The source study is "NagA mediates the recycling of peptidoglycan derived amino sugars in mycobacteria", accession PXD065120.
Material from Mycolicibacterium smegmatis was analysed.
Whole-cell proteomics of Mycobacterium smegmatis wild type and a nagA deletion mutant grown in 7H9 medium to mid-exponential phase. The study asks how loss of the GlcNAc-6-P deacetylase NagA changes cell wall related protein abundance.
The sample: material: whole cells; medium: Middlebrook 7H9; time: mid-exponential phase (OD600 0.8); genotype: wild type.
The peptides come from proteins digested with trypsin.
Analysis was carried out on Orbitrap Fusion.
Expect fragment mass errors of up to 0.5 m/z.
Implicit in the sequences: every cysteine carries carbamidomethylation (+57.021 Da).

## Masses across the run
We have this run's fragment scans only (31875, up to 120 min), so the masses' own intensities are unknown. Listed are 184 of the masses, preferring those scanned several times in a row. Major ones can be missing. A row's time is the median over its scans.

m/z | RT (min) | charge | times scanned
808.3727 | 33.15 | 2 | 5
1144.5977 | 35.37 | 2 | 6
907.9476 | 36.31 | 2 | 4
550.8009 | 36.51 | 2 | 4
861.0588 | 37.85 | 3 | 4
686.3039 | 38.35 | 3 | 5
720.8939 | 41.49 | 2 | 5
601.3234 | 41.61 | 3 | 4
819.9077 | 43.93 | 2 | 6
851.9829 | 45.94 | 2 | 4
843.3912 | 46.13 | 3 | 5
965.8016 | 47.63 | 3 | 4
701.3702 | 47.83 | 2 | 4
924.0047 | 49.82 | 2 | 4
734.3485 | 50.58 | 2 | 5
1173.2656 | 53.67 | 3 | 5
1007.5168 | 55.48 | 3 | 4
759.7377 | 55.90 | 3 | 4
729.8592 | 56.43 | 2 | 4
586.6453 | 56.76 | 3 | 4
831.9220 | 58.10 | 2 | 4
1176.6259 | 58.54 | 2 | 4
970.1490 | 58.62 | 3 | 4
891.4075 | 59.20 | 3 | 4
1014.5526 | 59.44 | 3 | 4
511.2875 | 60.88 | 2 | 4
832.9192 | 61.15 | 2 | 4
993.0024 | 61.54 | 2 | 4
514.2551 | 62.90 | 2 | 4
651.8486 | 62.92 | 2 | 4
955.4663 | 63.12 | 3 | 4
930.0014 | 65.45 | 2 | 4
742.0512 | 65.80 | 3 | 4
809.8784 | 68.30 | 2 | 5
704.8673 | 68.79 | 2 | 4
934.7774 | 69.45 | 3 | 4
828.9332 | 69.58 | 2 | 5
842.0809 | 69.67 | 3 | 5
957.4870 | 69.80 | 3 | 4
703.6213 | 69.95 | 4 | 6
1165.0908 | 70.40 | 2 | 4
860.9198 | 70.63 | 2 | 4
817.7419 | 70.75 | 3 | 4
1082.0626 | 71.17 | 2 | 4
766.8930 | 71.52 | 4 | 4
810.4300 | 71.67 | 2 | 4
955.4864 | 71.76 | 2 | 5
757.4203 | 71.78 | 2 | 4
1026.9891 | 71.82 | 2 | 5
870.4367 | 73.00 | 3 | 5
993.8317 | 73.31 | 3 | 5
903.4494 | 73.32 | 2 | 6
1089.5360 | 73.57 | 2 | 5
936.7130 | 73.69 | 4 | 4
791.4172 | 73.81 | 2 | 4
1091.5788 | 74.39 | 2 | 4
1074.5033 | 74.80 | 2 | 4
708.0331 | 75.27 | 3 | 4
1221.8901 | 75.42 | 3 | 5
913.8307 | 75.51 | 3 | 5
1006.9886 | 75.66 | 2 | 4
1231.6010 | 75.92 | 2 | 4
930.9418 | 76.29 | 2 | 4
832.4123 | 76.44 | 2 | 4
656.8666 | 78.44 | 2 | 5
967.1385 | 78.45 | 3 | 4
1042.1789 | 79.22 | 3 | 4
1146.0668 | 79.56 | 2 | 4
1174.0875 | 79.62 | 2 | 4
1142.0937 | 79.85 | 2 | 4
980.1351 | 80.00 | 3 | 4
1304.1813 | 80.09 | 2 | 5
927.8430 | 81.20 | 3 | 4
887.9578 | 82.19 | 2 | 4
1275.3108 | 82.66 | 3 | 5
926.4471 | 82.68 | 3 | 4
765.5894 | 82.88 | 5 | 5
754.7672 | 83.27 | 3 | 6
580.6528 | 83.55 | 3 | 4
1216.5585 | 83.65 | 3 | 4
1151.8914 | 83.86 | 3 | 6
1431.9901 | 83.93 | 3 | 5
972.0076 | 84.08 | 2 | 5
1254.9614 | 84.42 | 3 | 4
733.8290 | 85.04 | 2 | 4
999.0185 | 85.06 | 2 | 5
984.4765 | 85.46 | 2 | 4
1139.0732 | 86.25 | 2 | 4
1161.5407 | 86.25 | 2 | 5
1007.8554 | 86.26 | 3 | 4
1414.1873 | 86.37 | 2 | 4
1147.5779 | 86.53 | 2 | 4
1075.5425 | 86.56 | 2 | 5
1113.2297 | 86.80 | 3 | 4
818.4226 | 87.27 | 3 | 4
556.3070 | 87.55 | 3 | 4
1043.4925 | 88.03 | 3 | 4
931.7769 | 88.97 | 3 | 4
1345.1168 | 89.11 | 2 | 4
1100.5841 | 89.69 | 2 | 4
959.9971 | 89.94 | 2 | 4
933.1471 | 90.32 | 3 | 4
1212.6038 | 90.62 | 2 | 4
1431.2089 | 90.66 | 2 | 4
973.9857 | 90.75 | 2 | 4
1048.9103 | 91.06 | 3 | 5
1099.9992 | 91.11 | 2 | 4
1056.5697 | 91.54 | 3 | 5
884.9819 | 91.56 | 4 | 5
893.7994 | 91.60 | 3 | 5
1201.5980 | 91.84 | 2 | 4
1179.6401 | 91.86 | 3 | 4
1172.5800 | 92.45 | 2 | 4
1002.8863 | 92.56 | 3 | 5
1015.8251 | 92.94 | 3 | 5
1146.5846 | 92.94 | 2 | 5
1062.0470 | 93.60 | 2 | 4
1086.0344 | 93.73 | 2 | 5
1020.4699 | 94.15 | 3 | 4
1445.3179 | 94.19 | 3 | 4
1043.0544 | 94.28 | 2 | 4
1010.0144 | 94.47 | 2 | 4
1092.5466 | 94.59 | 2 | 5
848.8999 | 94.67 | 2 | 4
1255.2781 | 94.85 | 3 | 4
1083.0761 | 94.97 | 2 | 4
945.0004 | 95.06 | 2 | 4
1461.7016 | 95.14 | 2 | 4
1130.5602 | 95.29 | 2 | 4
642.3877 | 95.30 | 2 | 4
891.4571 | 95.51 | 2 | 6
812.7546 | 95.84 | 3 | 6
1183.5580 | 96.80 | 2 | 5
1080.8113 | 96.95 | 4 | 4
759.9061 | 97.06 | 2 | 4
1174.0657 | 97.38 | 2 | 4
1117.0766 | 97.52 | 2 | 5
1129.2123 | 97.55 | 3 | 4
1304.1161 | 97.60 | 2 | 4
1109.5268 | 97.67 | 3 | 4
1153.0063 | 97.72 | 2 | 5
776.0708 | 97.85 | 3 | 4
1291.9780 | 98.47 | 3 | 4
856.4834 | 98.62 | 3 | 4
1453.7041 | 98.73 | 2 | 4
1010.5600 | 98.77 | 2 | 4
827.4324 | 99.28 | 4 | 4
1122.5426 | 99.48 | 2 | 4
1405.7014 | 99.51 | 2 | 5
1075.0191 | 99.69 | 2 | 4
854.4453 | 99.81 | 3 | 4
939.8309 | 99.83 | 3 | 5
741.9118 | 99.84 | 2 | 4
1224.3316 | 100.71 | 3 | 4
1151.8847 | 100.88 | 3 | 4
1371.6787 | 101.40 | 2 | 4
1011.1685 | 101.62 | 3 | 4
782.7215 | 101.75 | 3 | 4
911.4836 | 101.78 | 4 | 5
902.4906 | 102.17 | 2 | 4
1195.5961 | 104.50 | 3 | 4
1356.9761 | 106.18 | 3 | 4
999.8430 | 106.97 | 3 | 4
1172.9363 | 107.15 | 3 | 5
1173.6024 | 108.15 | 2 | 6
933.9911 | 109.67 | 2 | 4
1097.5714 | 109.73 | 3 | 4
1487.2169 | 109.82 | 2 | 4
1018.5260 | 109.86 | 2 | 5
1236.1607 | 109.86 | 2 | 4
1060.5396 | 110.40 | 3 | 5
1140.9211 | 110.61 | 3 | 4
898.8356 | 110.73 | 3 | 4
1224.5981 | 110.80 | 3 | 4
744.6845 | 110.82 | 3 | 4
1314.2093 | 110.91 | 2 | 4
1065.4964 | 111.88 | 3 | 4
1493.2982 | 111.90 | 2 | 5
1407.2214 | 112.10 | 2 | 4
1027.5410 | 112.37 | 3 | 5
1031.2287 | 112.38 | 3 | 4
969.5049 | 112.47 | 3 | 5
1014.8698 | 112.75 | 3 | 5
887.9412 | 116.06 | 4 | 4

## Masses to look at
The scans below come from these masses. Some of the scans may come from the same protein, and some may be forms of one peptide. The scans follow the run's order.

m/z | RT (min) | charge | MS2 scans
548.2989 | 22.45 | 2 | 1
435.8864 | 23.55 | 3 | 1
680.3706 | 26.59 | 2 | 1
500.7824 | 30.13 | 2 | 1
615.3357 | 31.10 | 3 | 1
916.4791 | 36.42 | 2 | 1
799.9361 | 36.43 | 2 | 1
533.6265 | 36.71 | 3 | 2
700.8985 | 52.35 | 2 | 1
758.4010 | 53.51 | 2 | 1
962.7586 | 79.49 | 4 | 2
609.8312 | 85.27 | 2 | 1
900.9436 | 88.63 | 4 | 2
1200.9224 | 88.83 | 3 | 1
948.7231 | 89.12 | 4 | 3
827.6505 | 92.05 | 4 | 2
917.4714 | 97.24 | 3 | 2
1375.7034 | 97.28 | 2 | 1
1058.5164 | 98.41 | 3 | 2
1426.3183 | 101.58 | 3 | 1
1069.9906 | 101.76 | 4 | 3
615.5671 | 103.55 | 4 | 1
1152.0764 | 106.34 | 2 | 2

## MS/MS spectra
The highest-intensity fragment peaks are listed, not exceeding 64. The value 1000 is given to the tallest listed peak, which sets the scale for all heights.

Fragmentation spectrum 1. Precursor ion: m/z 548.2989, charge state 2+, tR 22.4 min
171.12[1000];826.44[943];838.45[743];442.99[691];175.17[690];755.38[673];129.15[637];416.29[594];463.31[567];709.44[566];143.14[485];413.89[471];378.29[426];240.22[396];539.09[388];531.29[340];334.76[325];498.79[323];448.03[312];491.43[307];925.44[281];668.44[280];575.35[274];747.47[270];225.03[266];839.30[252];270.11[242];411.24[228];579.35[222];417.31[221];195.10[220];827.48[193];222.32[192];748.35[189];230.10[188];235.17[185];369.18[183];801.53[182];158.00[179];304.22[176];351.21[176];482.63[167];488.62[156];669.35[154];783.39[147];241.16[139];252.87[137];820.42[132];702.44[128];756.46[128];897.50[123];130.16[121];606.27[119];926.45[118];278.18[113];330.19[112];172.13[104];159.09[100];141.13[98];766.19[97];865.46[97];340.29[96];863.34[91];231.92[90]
Sequences that fit:
#1 VAVASHDGLAR | 0.99
Ion assignments: 143.14 (a2) | 171.12 (b2) | 175.17 (y1) | 270.11 (b3) | 334.76 (y6++) | 378.29 (y7++) | 413.89 (y8++) | 416.29 (y4) | 417.31 (y4 13C) | 463.31 (y9++) | 498.79 (y10++) | 531.29 (y5) | 539.09 (prec-H2O++) | 668.44 (y6) | 669.35 (y6 13C) | 755.38 (y7) | 756.46 (y7 13C) | 826.44 (y8) | 827.48 (y8 13C) | 925.44 (y9) | 926.45 (y9 13C)

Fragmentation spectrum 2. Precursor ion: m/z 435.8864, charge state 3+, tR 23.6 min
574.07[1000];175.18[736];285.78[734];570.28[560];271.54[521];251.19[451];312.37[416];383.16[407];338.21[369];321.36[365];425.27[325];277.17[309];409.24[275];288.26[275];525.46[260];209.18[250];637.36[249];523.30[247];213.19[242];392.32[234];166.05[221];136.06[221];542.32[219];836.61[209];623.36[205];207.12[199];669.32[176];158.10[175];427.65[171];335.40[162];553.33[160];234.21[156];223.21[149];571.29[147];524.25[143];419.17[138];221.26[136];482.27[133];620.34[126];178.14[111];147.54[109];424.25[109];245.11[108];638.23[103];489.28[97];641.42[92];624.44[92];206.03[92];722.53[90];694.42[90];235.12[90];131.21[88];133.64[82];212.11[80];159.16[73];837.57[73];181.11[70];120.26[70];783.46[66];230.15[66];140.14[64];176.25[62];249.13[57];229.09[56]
Sequences that fit:
#1 HRFEVNNAYR | 0.99
Ion assignments: 120.26 (F immonium) | 136.06 (Y immonium) | 158.10 (y1-NH3) | 175.18 (y1) | 221.26 (b3++) | 277.17 (b2-NH3) | 285.78 (b4++) | 335.40 (b5++) | 338.21 (y2) | 392.32 (b6++ or y3-NH3) | 409.24 (y3) | 424.25 (b3-NH3 or y7-H2O++) | 523.30 (y4) | 542.32 (a4) | 570.28 (b4) | 571.29 (b4 13C) | 620.34 (y5-NH3) | 637.36 (y5) | 638.23 (y5 13C) | 669.32 (b5) | 783.46 (b6)

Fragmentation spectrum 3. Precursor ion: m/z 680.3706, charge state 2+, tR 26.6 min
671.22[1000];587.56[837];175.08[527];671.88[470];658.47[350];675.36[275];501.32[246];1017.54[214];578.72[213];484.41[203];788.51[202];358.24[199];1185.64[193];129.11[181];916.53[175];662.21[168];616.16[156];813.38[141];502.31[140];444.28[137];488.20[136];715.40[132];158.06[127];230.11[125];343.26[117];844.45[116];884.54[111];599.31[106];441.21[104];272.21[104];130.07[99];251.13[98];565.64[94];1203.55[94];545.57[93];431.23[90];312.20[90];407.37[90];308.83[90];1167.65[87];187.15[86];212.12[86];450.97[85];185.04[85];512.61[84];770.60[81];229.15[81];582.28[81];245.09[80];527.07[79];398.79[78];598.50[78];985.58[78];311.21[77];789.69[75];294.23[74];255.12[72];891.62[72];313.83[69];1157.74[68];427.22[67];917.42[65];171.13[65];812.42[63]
Sequences that fit:
#1 ADRTQLGAATISR | 0.99
Ion assignments: 158.06 (y1-NH3) | 175.08 (y1) | 187.15 (b2) | 245.09 (y2-NH3) | 343.26 (b3) | 358.24 (y3-NH3) | 407.37 (b8++) | 427.22 (b4-NH3) | 444.28 (b4) | 587.56 (y11++) | 671.22 (prec-H2O++) | 675.36 (y7) | 788.51 (y8) | 789.69 (y8 13C) | 813.38 (b8) | 884.54 (b9) | 916.53 (y9) | 917.42 (y9 13C) | 985.58 (b10) | 1017.54 (y10) | 1157.74 (a12) | 1167.65 (b12-H2O) | 1185.64 (b12)

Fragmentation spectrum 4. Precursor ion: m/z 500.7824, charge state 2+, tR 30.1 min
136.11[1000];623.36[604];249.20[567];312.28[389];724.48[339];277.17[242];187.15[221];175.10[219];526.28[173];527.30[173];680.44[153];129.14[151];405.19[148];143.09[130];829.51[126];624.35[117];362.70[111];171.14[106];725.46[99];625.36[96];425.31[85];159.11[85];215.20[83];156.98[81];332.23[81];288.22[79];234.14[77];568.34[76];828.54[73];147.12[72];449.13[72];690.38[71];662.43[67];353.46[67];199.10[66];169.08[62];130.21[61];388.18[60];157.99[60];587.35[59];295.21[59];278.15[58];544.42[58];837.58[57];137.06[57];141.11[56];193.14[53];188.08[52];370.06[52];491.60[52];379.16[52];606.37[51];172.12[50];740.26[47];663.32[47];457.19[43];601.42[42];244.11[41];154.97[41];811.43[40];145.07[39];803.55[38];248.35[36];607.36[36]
Sequences that fit:
#1 YLTPTLHR | 0.99
Ion assignments: 175.10 (y1) | 249.20 (a2) | 277.17 (b2) | 295.21 (y2-NH3) | 312.28 (y2) | 362.70 (y6++) | 425.31 (y3) | 457.19 (b4-H2O) | 526.28 (y4) | 606.37 (y5-NH3) | 623.36 (y5) | 624.35 (y5 13C) | 724.48 (y6) | 725.46 (y6 13C) | 837.58 (y7)

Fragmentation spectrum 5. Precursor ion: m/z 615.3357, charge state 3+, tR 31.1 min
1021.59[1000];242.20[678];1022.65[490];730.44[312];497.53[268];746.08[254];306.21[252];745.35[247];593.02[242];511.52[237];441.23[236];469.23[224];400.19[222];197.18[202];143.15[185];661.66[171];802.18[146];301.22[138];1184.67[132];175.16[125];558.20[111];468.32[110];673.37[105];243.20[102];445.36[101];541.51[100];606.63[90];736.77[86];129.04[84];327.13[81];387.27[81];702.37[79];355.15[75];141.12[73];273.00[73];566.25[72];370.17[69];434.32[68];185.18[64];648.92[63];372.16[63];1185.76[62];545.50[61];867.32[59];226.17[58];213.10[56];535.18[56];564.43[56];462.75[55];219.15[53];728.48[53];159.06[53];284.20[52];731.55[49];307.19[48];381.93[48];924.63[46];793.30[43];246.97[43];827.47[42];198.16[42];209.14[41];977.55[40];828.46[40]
Sequences that fit:
#1 AAVIPAHYPGHGGATVVAR | 0.99
Ion assignments: 143.15 (b2) | 175.16 (y1) | 242.20 (b3) | 355.15 (b4) | 441.23 (y13+++) | 462.75 (y10++) | 497.53 (y15+++) | 511.52 (y11++) | 545.50 (y5) | 558.20 (b11++) | 593.02 (y12++) | 661.66 (y13++) | 673.37 (y7) | 730.44 (y8) | 731.55 (y8 13C) | 745.35 (y15++) | 802.18 (y16++) | 924.63 (y10) | 977.55 (b10) | 1021.59 (y11) | 1022.65 (y11 13C) | 1184.67 (y12) | 1185.76 (y12 13C)

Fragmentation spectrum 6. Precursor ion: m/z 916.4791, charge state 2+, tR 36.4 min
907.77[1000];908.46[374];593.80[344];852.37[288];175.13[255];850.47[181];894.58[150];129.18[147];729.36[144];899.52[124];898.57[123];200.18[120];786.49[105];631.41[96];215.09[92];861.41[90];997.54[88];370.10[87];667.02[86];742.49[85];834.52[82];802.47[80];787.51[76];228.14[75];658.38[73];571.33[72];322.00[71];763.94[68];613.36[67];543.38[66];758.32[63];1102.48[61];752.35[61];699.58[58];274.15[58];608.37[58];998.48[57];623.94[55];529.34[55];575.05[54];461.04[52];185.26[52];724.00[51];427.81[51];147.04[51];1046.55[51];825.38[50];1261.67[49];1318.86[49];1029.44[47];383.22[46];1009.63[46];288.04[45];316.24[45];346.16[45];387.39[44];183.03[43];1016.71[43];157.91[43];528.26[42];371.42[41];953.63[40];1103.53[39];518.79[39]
Sequences that fit:
#1 QVTTTDRDESQALVLR | 0.99
Ion assignments: 175.13 (y1) | 200.18 (a2) | 228.14 (b2) | 288.04 (y2) | 387.39 (y3) | 571.33 (y5) | 593.80 (y10++) | 631.41 (b11++) | 667.02 (b12++) | 699.58 (y6) | 752.35 (y13++) | 786.49 (y7) | 802.47 (b7) | 852.37 (y15++) | 898.57 (y8-NH3) | 899.52 (b8-H2O) | 907.77 (prec-H2O++) | 908.46 (prec-NH3++) | 1029.44 (b9-NH3) | 1046.55 (b9) | 1261.67 (b11)

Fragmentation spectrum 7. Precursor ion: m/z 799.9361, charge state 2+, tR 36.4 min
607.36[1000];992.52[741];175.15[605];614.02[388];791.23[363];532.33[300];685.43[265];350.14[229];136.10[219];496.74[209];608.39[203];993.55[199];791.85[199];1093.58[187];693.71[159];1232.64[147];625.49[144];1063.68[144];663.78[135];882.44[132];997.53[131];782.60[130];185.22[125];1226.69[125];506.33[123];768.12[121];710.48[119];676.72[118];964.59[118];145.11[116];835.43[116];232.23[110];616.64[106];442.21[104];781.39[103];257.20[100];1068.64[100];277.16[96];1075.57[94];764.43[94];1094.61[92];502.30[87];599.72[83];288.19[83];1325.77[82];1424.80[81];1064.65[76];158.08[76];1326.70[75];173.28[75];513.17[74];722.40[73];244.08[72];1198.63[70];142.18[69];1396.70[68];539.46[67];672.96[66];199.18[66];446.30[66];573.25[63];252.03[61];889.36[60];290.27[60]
Sequences that fit:
#1 VLHREELDAYVVR | 0.99
Ion assignments: 136.10 (Y immonium) | 158.08 (y1-NH3) | 175.15 (y1) | 185.22 (a2) | 257.20 (y2-NH3) | 350.14 (b3) | 496.74 (b8++) | 506.33 (b4) | 532.33 (b9++) | 607.36 (y5) | 608.39 (y5 13C) | 614.02 (b10++) | 625.49 (y10++) | 722.40 (y6) | 764.43 (b6) | 791.23 (prec-H2O++) | 835.43 (y7) | 964.59 (y8) | 992.52 (b8) | 993.55 (b8 13C) | 1063.68 (b9) | 1064.65 (b9 13C) | 1075.57 (y9-H2O) | 1093.58 (y9) | 1094.61 (y9 13C) | 1198.63 (a10) | 1226.69 (b10) | 1232.64 (y10-NH3) | 1325.77 (b11) | 1326.70 (b11 13C) | 1396.70 (a12) | 1424.80 (b12)

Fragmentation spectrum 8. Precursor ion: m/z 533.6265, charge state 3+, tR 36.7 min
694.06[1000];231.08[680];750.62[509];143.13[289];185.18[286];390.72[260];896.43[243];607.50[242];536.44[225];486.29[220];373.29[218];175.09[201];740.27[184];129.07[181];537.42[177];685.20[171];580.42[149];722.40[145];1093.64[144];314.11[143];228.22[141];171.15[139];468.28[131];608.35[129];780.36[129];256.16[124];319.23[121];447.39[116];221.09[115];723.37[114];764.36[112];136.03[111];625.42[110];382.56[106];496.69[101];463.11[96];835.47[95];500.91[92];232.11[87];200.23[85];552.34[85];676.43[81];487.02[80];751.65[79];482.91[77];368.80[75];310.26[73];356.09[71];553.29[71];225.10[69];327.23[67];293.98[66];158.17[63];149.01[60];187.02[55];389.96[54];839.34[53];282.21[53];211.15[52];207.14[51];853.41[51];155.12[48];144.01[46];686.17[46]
Same neutral mass as scan 7, in a different charge state and at about the same time. Recurring here: scan 7's b6, b8++, y1, y5, y6, y7, y9 and y10++.
Sequences that fit:
#1 VLHREELDAYVVR | 0.99
Ion assignments: 136.03 (Y immonium) | 158.17 (y1-NH3) | 175.09 (y1) | 185.18 (a2) | 373.29 (y3) | 463.11 (y11+++) | 482.91 (y8++) | 496.69 (b8++) | 500.91 (y12+++) | 536.44 (y4) | 607.50 (y5) | 608.35 (y5 13C) | 625.42 (y10++) | 694.06 (y11++) | 722.40 (y6) | 750.62 (y12++) | 764.36 (b6) | 835.47 (y7) | 1093.64 (y9)

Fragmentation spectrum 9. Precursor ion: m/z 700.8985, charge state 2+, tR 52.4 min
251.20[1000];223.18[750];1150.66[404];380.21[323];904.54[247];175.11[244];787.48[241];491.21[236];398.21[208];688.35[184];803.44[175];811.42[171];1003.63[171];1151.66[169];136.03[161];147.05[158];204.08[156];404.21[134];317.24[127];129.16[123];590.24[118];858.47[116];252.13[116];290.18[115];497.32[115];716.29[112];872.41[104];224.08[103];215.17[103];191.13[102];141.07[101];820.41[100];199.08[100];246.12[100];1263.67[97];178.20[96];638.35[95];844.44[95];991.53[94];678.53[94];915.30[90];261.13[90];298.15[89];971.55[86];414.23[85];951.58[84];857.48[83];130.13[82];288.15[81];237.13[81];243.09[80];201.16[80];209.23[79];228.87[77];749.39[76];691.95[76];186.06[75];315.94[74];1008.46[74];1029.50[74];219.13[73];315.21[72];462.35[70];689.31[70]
Sequences that fit:
#1 HLFVTGGVVSSLGK | 0.99
Ion assignments: 129.16 (y1-H2O) | 147.05 (y1) | 186.06 (y2-H2O) | 204.08 (y2) | 223.18 (a2) | 251.20 (b2) | 317.24 (y3) | 380.21 (b3-H2O) | 398.21 (b3) | 404.21 (y4) | 491.21 (y5) | 497.32 (b4) | 590.24 (y6) | 691.95 (prec-H2O++) | 803.44 (y9) | 811.42 (b8) | 904.54 (y10) | 1003.63 (y11) | 1150.66 (y12) | 1151.66 (y12 13C) | 1263.67 (y13)

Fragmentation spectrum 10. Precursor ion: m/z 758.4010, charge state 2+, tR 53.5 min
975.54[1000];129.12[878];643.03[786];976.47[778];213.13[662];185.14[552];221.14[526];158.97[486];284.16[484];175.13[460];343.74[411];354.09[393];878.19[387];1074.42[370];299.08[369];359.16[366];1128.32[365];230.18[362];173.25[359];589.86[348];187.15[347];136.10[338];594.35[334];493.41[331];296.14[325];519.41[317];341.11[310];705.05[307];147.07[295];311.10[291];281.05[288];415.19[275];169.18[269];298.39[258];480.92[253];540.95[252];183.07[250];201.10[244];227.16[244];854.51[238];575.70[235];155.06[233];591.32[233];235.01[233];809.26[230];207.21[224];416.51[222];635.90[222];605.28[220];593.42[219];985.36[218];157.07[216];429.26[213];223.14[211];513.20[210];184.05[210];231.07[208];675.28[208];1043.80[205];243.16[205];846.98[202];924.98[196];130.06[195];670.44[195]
Sequences that fit:
#1 LVTQVGAAAADCLAR | 0.99
Ion assignments: 157.07 (y1-H2O) | 175.13 (y1) | 185.14 (a2) | 213.13 (b2) | 296.14 (b3-H2O) | 341.11 (y3-H2O) | 359.16 (y3) | 513.20 (a5) | 519.41 (y4) | 854.51 (a10) | 975.54 (y10) | 976.47 (y10 13C) | 1074.42 (y11)

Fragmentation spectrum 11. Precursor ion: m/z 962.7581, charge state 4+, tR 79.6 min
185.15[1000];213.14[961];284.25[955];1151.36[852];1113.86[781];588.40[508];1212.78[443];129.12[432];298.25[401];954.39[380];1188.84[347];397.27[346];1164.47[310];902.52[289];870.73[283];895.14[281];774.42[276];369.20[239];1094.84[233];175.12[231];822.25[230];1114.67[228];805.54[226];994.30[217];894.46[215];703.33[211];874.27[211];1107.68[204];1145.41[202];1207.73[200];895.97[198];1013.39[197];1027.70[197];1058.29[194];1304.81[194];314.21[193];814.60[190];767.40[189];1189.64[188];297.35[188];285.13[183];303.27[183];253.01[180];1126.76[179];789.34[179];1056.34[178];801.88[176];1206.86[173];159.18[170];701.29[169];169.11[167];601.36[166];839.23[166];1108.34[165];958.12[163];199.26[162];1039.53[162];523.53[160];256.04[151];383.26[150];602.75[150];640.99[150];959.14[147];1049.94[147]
Sequences that fit:
#1 GTGQGLNLVDSVYERLLAERIIFLGSQVDDDIANR at M+1 | 0.30
Ion assignments: 159.18 (b2) | 175.12 (y1) | 383.26 (b5-H2O) | 523.53 (y9++) | 588.40 (y5) | 703.33 (y6) | 958.12 (prec-H2O++++) | 1207.73 (y21++) | 1304.81 (b13)

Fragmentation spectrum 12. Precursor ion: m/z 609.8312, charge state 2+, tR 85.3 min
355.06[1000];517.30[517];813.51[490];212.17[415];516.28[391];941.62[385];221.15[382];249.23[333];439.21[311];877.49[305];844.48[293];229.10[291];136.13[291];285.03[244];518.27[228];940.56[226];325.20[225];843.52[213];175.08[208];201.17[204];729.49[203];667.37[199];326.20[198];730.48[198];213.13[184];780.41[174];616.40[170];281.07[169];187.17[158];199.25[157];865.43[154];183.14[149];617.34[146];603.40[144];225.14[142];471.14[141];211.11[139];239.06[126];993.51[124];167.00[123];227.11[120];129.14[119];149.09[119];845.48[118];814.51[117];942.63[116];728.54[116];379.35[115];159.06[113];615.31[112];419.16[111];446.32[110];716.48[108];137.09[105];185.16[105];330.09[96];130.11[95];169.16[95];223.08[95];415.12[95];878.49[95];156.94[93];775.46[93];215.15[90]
Sequences that fit:
#1 LDLPLTM(+15.99)FPR | 0.90
Ion assignments: 175.08 (y1) | 201.17 (a2) | 211.11 (b2-H2O) | 229.10 (b2) | 419.16 (y3) | 439.21 (b4) | 667.37 (y5) | 780.41 (y6) | 877.49 (y7) | 878.49 (y7 13C)

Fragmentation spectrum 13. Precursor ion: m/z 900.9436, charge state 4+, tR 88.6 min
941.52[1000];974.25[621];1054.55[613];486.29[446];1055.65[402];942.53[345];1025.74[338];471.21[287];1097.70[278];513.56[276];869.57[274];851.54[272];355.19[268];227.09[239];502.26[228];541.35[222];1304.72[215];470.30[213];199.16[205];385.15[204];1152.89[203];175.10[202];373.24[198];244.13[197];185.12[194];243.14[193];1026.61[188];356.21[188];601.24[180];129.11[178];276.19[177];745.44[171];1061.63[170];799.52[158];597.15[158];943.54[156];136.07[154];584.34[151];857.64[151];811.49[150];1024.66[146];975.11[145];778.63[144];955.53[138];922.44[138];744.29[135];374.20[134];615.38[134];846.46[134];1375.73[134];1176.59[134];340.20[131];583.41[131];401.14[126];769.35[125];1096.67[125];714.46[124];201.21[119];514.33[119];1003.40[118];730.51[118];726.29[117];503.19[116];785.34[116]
Sequences that fit:
#1 AAERLPGMDLPEQFVPVEHSDADAPALEEPLEK | 0.90
Ion assignments: 129.11 (y1-H2O) | 244.13 (a3) | 276.19 (y2) | 471.21 (b9++) | 486.29 (y4) | 513.56 (y9++) | 541.35 (b5) | 615.38 (y5) | 744.29 (y6) | 778.63 (b14++) | 811.49 (y15++ or y22-H2O+++) | 857.64 (y7) | 941.52 (b9) | 942.53 (b9 13C) | 974.25 (y18++) | 1025.74 (y9) | 1054.55 (b10) | 1055.65 (b10 13C) | 1096.67 (y10)

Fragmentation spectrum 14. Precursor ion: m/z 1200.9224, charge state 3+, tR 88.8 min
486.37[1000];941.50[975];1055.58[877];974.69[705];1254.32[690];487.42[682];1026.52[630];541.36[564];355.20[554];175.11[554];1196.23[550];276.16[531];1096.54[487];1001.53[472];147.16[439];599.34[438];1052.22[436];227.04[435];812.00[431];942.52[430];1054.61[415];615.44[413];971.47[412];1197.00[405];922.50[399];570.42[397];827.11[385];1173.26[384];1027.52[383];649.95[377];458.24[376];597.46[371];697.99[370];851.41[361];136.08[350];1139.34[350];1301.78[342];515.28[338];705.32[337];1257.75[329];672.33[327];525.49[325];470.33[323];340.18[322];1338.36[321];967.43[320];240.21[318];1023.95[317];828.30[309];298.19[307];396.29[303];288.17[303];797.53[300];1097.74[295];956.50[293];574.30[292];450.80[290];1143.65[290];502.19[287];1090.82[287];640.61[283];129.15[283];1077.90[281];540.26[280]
Same neutral mass as scan 13, in a different charge state and at about the same time. Recurring here: scan 13's b5, b9, b10, y2, y4, y5 and y10.
Sequences that fit:
#1 AAERLPGMDLPEQFVPVEHSDADAPALEEPLEK | 0.90
Ion assignments: 129.15 (y1-H2O) | 147.16 (y1) | 276.16 (y2) | 486.37 (y4) | 541.36 (b5) | 615.44 (y5) | 649.95 (y18+++) | 941.50 (b9) | 942.52 (b9 13C) | 1023.95 (y19++) | 1054.61 (b10) | 1096.54 (y10)

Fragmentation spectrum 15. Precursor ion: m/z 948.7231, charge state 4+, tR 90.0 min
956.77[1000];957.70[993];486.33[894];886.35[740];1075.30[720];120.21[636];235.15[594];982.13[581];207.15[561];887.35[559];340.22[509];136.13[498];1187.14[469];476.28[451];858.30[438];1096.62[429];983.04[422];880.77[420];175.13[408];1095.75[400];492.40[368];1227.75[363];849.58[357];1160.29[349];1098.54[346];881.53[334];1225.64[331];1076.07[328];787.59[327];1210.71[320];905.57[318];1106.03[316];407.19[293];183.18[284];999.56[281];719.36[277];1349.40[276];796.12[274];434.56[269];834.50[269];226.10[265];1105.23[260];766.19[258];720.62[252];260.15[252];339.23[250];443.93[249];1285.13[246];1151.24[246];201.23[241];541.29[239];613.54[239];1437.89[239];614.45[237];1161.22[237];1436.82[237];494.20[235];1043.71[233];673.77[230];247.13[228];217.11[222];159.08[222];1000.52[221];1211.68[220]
Sequences that fit:
#1 FSGTSPDGHLVEFVEYDPQIHPFLVGTQAHPELK | 0.90
Ion assignments: 120.21 (F immonium) | 136.13 (Y immonium) | 207.15 (a2) | 217.11 (b2-H2O) | 235.15 (b2) | 260.15 (y2) | 443.93 (b9++) | 486.33 (y4) | 787.59 (y14++) | 886.35 (b9) | 956.77 (y17++) | 999.56 (b10) | 1000.52 (b10 13C) | 1095.75 (y19++) | 1098.54 (b11) | 1105.23 (y29+++) | 1151.24 (y20-H2O++) | 1160.29 (y20++) | 1436.82 (y13) | 1437.89 (y13 13C)

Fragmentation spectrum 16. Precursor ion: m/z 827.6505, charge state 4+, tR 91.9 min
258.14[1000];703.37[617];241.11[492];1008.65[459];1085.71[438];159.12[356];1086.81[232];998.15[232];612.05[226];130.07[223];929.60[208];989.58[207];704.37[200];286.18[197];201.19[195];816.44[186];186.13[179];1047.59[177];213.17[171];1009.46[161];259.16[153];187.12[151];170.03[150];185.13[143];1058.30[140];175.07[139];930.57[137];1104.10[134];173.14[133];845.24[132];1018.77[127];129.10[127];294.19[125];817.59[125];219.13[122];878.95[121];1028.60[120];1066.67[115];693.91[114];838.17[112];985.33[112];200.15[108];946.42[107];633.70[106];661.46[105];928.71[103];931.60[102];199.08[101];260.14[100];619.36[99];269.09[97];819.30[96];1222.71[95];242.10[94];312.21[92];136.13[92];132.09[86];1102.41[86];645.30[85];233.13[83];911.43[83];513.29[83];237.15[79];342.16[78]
Sequences that fit:
#1 WVASDDCETEHGAAAALSDVHGVLIPGGFGIR | 0.90
Ion assignments: 159.12 (W immonium) | 173.14 (y3++) | 175.07 (y1) | 258.14 (a2) | 286.18 (b2) | 661.46 (y13++) | 703.37 (y7) | 704.37 (y7 13C) | 816.44 (y8) | 817.59 (y8 13C) | 819.30 (y16++) | 929.60 (y9) | 930.57 (y9 13C) | 989.58 (y21++) | 1028.60 (y10) | 1058.30 (y22++) | 1085.71 (y11) | 1086.81 (y11 13C) | 1222.71 (y12)

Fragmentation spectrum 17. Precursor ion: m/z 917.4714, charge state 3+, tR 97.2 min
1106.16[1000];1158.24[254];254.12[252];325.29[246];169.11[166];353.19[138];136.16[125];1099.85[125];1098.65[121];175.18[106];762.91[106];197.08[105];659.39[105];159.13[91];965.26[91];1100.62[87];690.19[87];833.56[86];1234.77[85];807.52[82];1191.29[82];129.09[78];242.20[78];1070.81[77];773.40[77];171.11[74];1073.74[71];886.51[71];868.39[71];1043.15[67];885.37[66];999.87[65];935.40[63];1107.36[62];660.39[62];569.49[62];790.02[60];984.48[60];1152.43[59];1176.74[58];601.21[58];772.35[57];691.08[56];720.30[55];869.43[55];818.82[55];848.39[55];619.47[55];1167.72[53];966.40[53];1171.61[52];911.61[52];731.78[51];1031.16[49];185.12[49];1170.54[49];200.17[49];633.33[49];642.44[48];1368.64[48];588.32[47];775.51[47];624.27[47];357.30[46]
Sequences that fit:
#1 LGAYPAVLTPNSVVAQAYQSTEVSER | 0.90
Ion assignments: 136.16 (Y immonium) | 171.11 (b2) | 175.18 (y1) | 242.20 (b3) | 619.47 (y5) | 642.44 (b13++) | 720.30 (y6) | 807.52 (y7) | 886.51 (b9) | 935.40 (y8) | 1098.65 (y9) | 1167.72 (b12-NH3) | 1368.64 (y12)

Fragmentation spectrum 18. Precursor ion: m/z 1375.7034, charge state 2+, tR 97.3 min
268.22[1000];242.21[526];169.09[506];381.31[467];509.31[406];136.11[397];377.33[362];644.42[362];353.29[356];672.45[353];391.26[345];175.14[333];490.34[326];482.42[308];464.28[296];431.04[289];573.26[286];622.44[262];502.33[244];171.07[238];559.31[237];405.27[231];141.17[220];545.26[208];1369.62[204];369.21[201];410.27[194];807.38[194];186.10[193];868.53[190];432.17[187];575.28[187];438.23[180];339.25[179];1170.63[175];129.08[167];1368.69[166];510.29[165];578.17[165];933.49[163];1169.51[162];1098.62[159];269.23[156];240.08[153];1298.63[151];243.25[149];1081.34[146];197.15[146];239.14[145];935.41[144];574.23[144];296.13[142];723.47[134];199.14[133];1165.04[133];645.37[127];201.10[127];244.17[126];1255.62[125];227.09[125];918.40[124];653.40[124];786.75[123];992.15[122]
Same neutral mass as scan 17, at another charge and at about the same time. Shared peaks include scan 17's b2, b3, y1, y7, y8, y9 and y12.
Sequences that fit:
#1 LGAYPAVLTPNSVVAQAYQSTEVSER | 0.99
Ion assignments: 136.11 (Y immonium) | 171.07 (b2) | 175.14 (y1) | 242.21 (b3) | 377.33 (a4) | 391.26 (y3) | 405.27 (b4) | 490.34 (y4) | 502.33 (b5) | 573.26 (b6) | 574.23 (b6 13C) | 644.42 (a7) | 672.45 (b7) | 807.38 (y7) | 868.53 (b9-H2O) | 918.40 (y8-NH3) | 935.41 (y8) | 1098.62 (y9) | 1169.51 (y10) | 1368.69 (y12)

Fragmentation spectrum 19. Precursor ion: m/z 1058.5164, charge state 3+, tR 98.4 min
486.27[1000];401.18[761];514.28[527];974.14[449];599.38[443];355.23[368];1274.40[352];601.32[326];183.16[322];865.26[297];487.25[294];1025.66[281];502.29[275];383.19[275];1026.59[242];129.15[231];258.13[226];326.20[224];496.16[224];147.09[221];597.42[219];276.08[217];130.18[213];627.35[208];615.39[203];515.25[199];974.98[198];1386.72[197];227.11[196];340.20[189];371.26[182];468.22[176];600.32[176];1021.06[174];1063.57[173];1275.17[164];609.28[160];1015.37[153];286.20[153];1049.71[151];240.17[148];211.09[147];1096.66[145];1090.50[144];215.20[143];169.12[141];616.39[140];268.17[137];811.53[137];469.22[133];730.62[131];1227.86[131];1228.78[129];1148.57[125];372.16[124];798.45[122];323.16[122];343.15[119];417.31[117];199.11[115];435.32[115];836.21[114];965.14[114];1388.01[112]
Compared with scan 13, the neutral mass is about 427.22 Da lighter. Shared peaks include that scan's y2, y4, y5, y9, y10 and y18++. Moved by the same mass: that scan's b9 to 514.28 (b5 here), b10 to 627.35 (b6 here).
Sequences that fit:
#1 LPGMDLPEQFVPVEHSDADAPALEEPLEK | 0.90
Ion assignments: 129.15 (y1-H2O) | 147.09 (y1) | 183.16 (a2) | 211.09 (b2) | 240.17 (a3) | 258.13 (y2-H2O) | 268.17 (b3) | 276.08 (y2) | 371.26 (y3-H2O or a4) | 486.27 (y4) | 487.25 (y4 13C) | 496.16 (b5-H2O) | 514.28 (b5) | 515.25 (b5 13C) | 599.38 (a6) | 609.28 (b6-H2O) | 615.39 (y5) | 627.35 (b6) | 811.53 (y15++) | 965.14 (y18-H2O++) | 974.14 (y18++) | 1021.06 (y28+++) | 1025.66 (y9) | 1096.66 (y10) | 1274.40 (y23++)

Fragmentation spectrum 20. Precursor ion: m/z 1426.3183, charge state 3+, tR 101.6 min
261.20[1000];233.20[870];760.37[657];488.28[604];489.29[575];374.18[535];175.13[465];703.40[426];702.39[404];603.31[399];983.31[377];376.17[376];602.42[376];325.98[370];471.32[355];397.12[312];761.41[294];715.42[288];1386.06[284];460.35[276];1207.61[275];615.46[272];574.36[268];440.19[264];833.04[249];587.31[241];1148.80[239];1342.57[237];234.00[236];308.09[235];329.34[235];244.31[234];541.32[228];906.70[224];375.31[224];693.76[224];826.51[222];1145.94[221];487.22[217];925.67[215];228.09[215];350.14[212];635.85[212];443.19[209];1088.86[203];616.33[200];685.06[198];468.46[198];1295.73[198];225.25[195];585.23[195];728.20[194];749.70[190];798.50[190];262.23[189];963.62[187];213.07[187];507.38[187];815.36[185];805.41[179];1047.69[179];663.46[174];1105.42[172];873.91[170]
Sequences that fit:
#1 LDPYLNVDPGTMNPFQHGEVFVTEDGAETDLDVGHYER | 0.60
Ion assignments: 175.13 (y1) | 308.09 (b3-H2O) | 471.32 (b4-H2O) | 574.36 (a5) | 587.31 (y4-NH3) | 602.42 (b5) | 760.37 (y6) | 761.41 (y6 13C) | 798.50 (b7-NH3) | 815.36 (b7)

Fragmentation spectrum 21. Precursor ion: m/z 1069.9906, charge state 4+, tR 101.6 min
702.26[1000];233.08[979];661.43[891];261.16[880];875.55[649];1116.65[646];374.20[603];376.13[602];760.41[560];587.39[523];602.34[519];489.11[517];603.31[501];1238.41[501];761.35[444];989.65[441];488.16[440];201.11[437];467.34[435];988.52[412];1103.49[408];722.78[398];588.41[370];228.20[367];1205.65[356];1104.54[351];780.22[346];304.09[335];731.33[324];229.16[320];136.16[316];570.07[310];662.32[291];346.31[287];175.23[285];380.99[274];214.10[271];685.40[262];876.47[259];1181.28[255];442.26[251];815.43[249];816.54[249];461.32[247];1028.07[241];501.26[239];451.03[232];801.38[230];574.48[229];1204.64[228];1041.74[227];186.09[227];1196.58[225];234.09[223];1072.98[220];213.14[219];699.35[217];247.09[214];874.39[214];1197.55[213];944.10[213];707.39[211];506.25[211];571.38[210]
Sequences that fit:
#1 LDPYLNVDPGTMNPFQHGEVFVTEDGAETDLDVGHYER | 0.99
Ion assignments: 136.16 (Y immonium) | 175.23 (y1) | 201.11 (a2) | 304.09 (y2) | 380.99 (y6++) | 461.32 (a4) | 467.34 (y3) | 489.11 (b4) | 602.34 (b5) | 661.43 (y5) | 662.32 (y5 13C) | 699.35 (b6-NH3) | 731.33 (y13++) | 760.41 (y6) | 780.22 (y21+++) | 815.43 (b7) | 875.55 (y7) | 876.47 (y7 13C) | 988.52 (y8) | 1103.49 (y9) | 1104.54 (y9 13C) | 1116.65 (y30+++) | 1204.64 (y10) | 1238.41 (y22++)

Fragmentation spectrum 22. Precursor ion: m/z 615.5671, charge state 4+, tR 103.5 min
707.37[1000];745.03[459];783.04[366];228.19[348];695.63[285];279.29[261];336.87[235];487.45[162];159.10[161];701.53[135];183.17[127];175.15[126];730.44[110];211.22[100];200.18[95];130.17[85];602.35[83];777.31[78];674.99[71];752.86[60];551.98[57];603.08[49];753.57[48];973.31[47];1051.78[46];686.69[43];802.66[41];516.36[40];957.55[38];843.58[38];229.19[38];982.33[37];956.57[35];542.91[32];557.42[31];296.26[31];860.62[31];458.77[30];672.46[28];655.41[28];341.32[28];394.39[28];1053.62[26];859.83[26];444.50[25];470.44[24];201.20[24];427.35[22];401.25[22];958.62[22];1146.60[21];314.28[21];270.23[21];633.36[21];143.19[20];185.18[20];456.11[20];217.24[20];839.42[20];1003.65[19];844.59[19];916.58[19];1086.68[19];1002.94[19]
Sequences that fit:
#1 LNLPFRDVDWTEWDDLLRR | 0.99
Ion assignments: 159.10 (W immonium) | 175.15 (y1) | 200.18 (a2) | 211.22 (b2-NH3) | 228.19 (b2) | 279.29 (y4++) | 314.28 (y2-NH3) | 336.87 (y5++) | 341.32 (b3) | 394.39 (y6++) | 427.35 (y3-NH3) | 444.50 (y3) | 487.45 (y7++) | 551.98 (y8++) | 557.42 (y4) | 602.35 (y9++) | 655.41 (y5-NH3) | 672.46 (y5) | 695.63 (y10++) | 707.37 (y16+++) | 745.03 (y17+++) | 752.86 (y11++) | 783.04 (y18+++) | 802.66 (y12++) | 956.57 (y7-NH3)

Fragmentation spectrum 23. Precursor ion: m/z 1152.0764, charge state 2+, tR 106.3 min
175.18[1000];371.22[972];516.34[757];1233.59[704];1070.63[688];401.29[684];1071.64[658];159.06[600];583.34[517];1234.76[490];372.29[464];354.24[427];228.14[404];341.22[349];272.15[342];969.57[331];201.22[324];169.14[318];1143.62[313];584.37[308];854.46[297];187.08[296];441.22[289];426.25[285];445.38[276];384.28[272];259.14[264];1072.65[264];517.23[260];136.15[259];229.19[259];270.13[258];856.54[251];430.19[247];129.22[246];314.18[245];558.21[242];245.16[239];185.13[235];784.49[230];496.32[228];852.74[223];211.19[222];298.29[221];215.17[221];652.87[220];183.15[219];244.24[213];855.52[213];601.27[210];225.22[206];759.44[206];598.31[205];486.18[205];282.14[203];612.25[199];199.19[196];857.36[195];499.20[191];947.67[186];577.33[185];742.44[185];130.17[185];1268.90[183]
Compared with scan 22, the neutral mass is about 156.10 Da lighter. Shared peaks include that scan's b2, b3 and y1. Shifted by that mass: that scan's y4 to 401.29 (y3 here), y5 to 516.34 (y4 here).
Sequences that fit:
#1 LNLPFRDVDWTEWDDLLR | 0.90
Ion assignments: 159.06 (W immonium) | 175.18 (y1) | 211.19 (b2-NH3) | 228.14 (b2) | 270.13 (y2-H2O) | 341.22 (b3) | 384.28 (y3-NH3) | 401.29 (y3) | 499.20 (y4-NH3) | 516.34 (y4) | 517.23 (y4 13C) | 856.54 (b7) | 1070.63 (b9) | 1233.59 (y9) | 1234.76 (y9 13C)

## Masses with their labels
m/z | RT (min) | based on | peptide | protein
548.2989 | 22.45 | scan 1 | VAVASHDGLAR | Endo-type 6-aminohexanoate oligomer hydrolase (A0R1X5)
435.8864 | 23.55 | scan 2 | HRFEVNNAYR | pyrG
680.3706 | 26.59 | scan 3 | ADRTQLGAATISR | Beta-lactamase-like protein (I7GB43)
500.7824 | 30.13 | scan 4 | YLTPTLHR | ThiF family protein (A0QUG4)
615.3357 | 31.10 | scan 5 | AAVIPAHYPGHGGATVVAR | Beta-lactamase-like protein (I7GB43)
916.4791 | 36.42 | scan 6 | QVTTTDRDESQALVLR | ThiF family protein (A0QUG4)
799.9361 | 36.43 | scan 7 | VLHREELDAYVVR | pyrG
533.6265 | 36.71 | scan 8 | VLHREELDAYVVR | pyrG
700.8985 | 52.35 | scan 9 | HLFVTGGVVSSLGK | pyrG
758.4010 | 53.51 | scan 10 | LVTQVGAAAADCLAR | Endo-type 6-aminohexanoate oligomer hydrolase (A0R1X5)
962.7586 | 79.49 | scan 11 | GTGQGLNLVDSVYERLLAERIIFLGSQVDDDIANR at M+1 (only a guess) | -
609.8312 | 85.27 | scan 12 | LDLPLTM(+15.99)FPR | Beta-lactamase-like protein (I7GB43)
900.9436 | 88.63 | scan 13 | AAERLPGMDLPEQFVPVEHSDADAPALEEPLEK | pyrG
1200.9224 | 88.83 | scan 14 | AAERLPGMDLPEQFVPVEHSDADAPALEEPLEK | pyrG
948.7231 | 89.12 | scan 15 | FSGTSPDGHLVEFVEYDPQIHPFLVGTQAHPELK | pyrG
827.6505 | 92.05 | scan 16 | WVASDDCETEHGAAAALSDVHGVLIPGGFGIR | pyrG
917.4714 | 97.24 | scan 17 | LGAYPAVLTPNSVVAQAYQSTEVSER | pyrG
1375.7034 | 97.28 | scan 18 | LGAYPAVLTPNSVVAQAYQSTEVSER | pyrG
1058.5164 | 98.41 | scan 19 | LPGMDLPEQFVPVEHSDADAPALEEPLEK | pyrG
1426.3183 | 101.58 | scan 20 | LDPYLNVDPGTMNPFQHGEVFVTEDGAETDLDVGHYER (uncertain) | pyrG, if the peptide is right
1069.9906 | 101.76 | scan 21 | LDPYLNVDPGTMNPFQHGEVFVTEDGAETDLDVGHYER | pyrG
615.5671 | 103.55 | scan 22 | LNLPFRDVDWTEWDDLLRR | pyrG
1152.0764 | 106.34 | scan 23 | LNLPFRDVDWTEWDDLLR | pyrG

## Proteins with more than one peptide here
- Scans 1 and 10: 2 peptides of Endo-type 6-aminohexanoate oligomer hydrolase (MSMEG_4908, A0R1X5). These scans cover residues 248-258 and 298-312 of its 339 residues.
- Scans 2, 7, 8, 9, 13, 14, 15, 16, 17, 18, 19, 21, 22 and 23: 11 peptides of CTP synthase (pyrG, A0QYQ7). These scans cover residues 14-27, 50-87, 265-277, 279-297, 342-373, 451-476, 479-488, 498-531 and 553-585 of its 590 residues. Scan 20 may belong here too.
- Scans 3, 5 and 12: 3 peptides of Beta-lactamase-like protein (MSMEI_3296, I7GB43). These scans cover residues 2-14, 20-29 and 271-289 of its 304 residues.
- Scans 4 and 6: 2 peptides of ThiF family protein (MSMEG_2198, A0QUG4). These scans cover residues 541-548 and 686-701 of its 723 residues.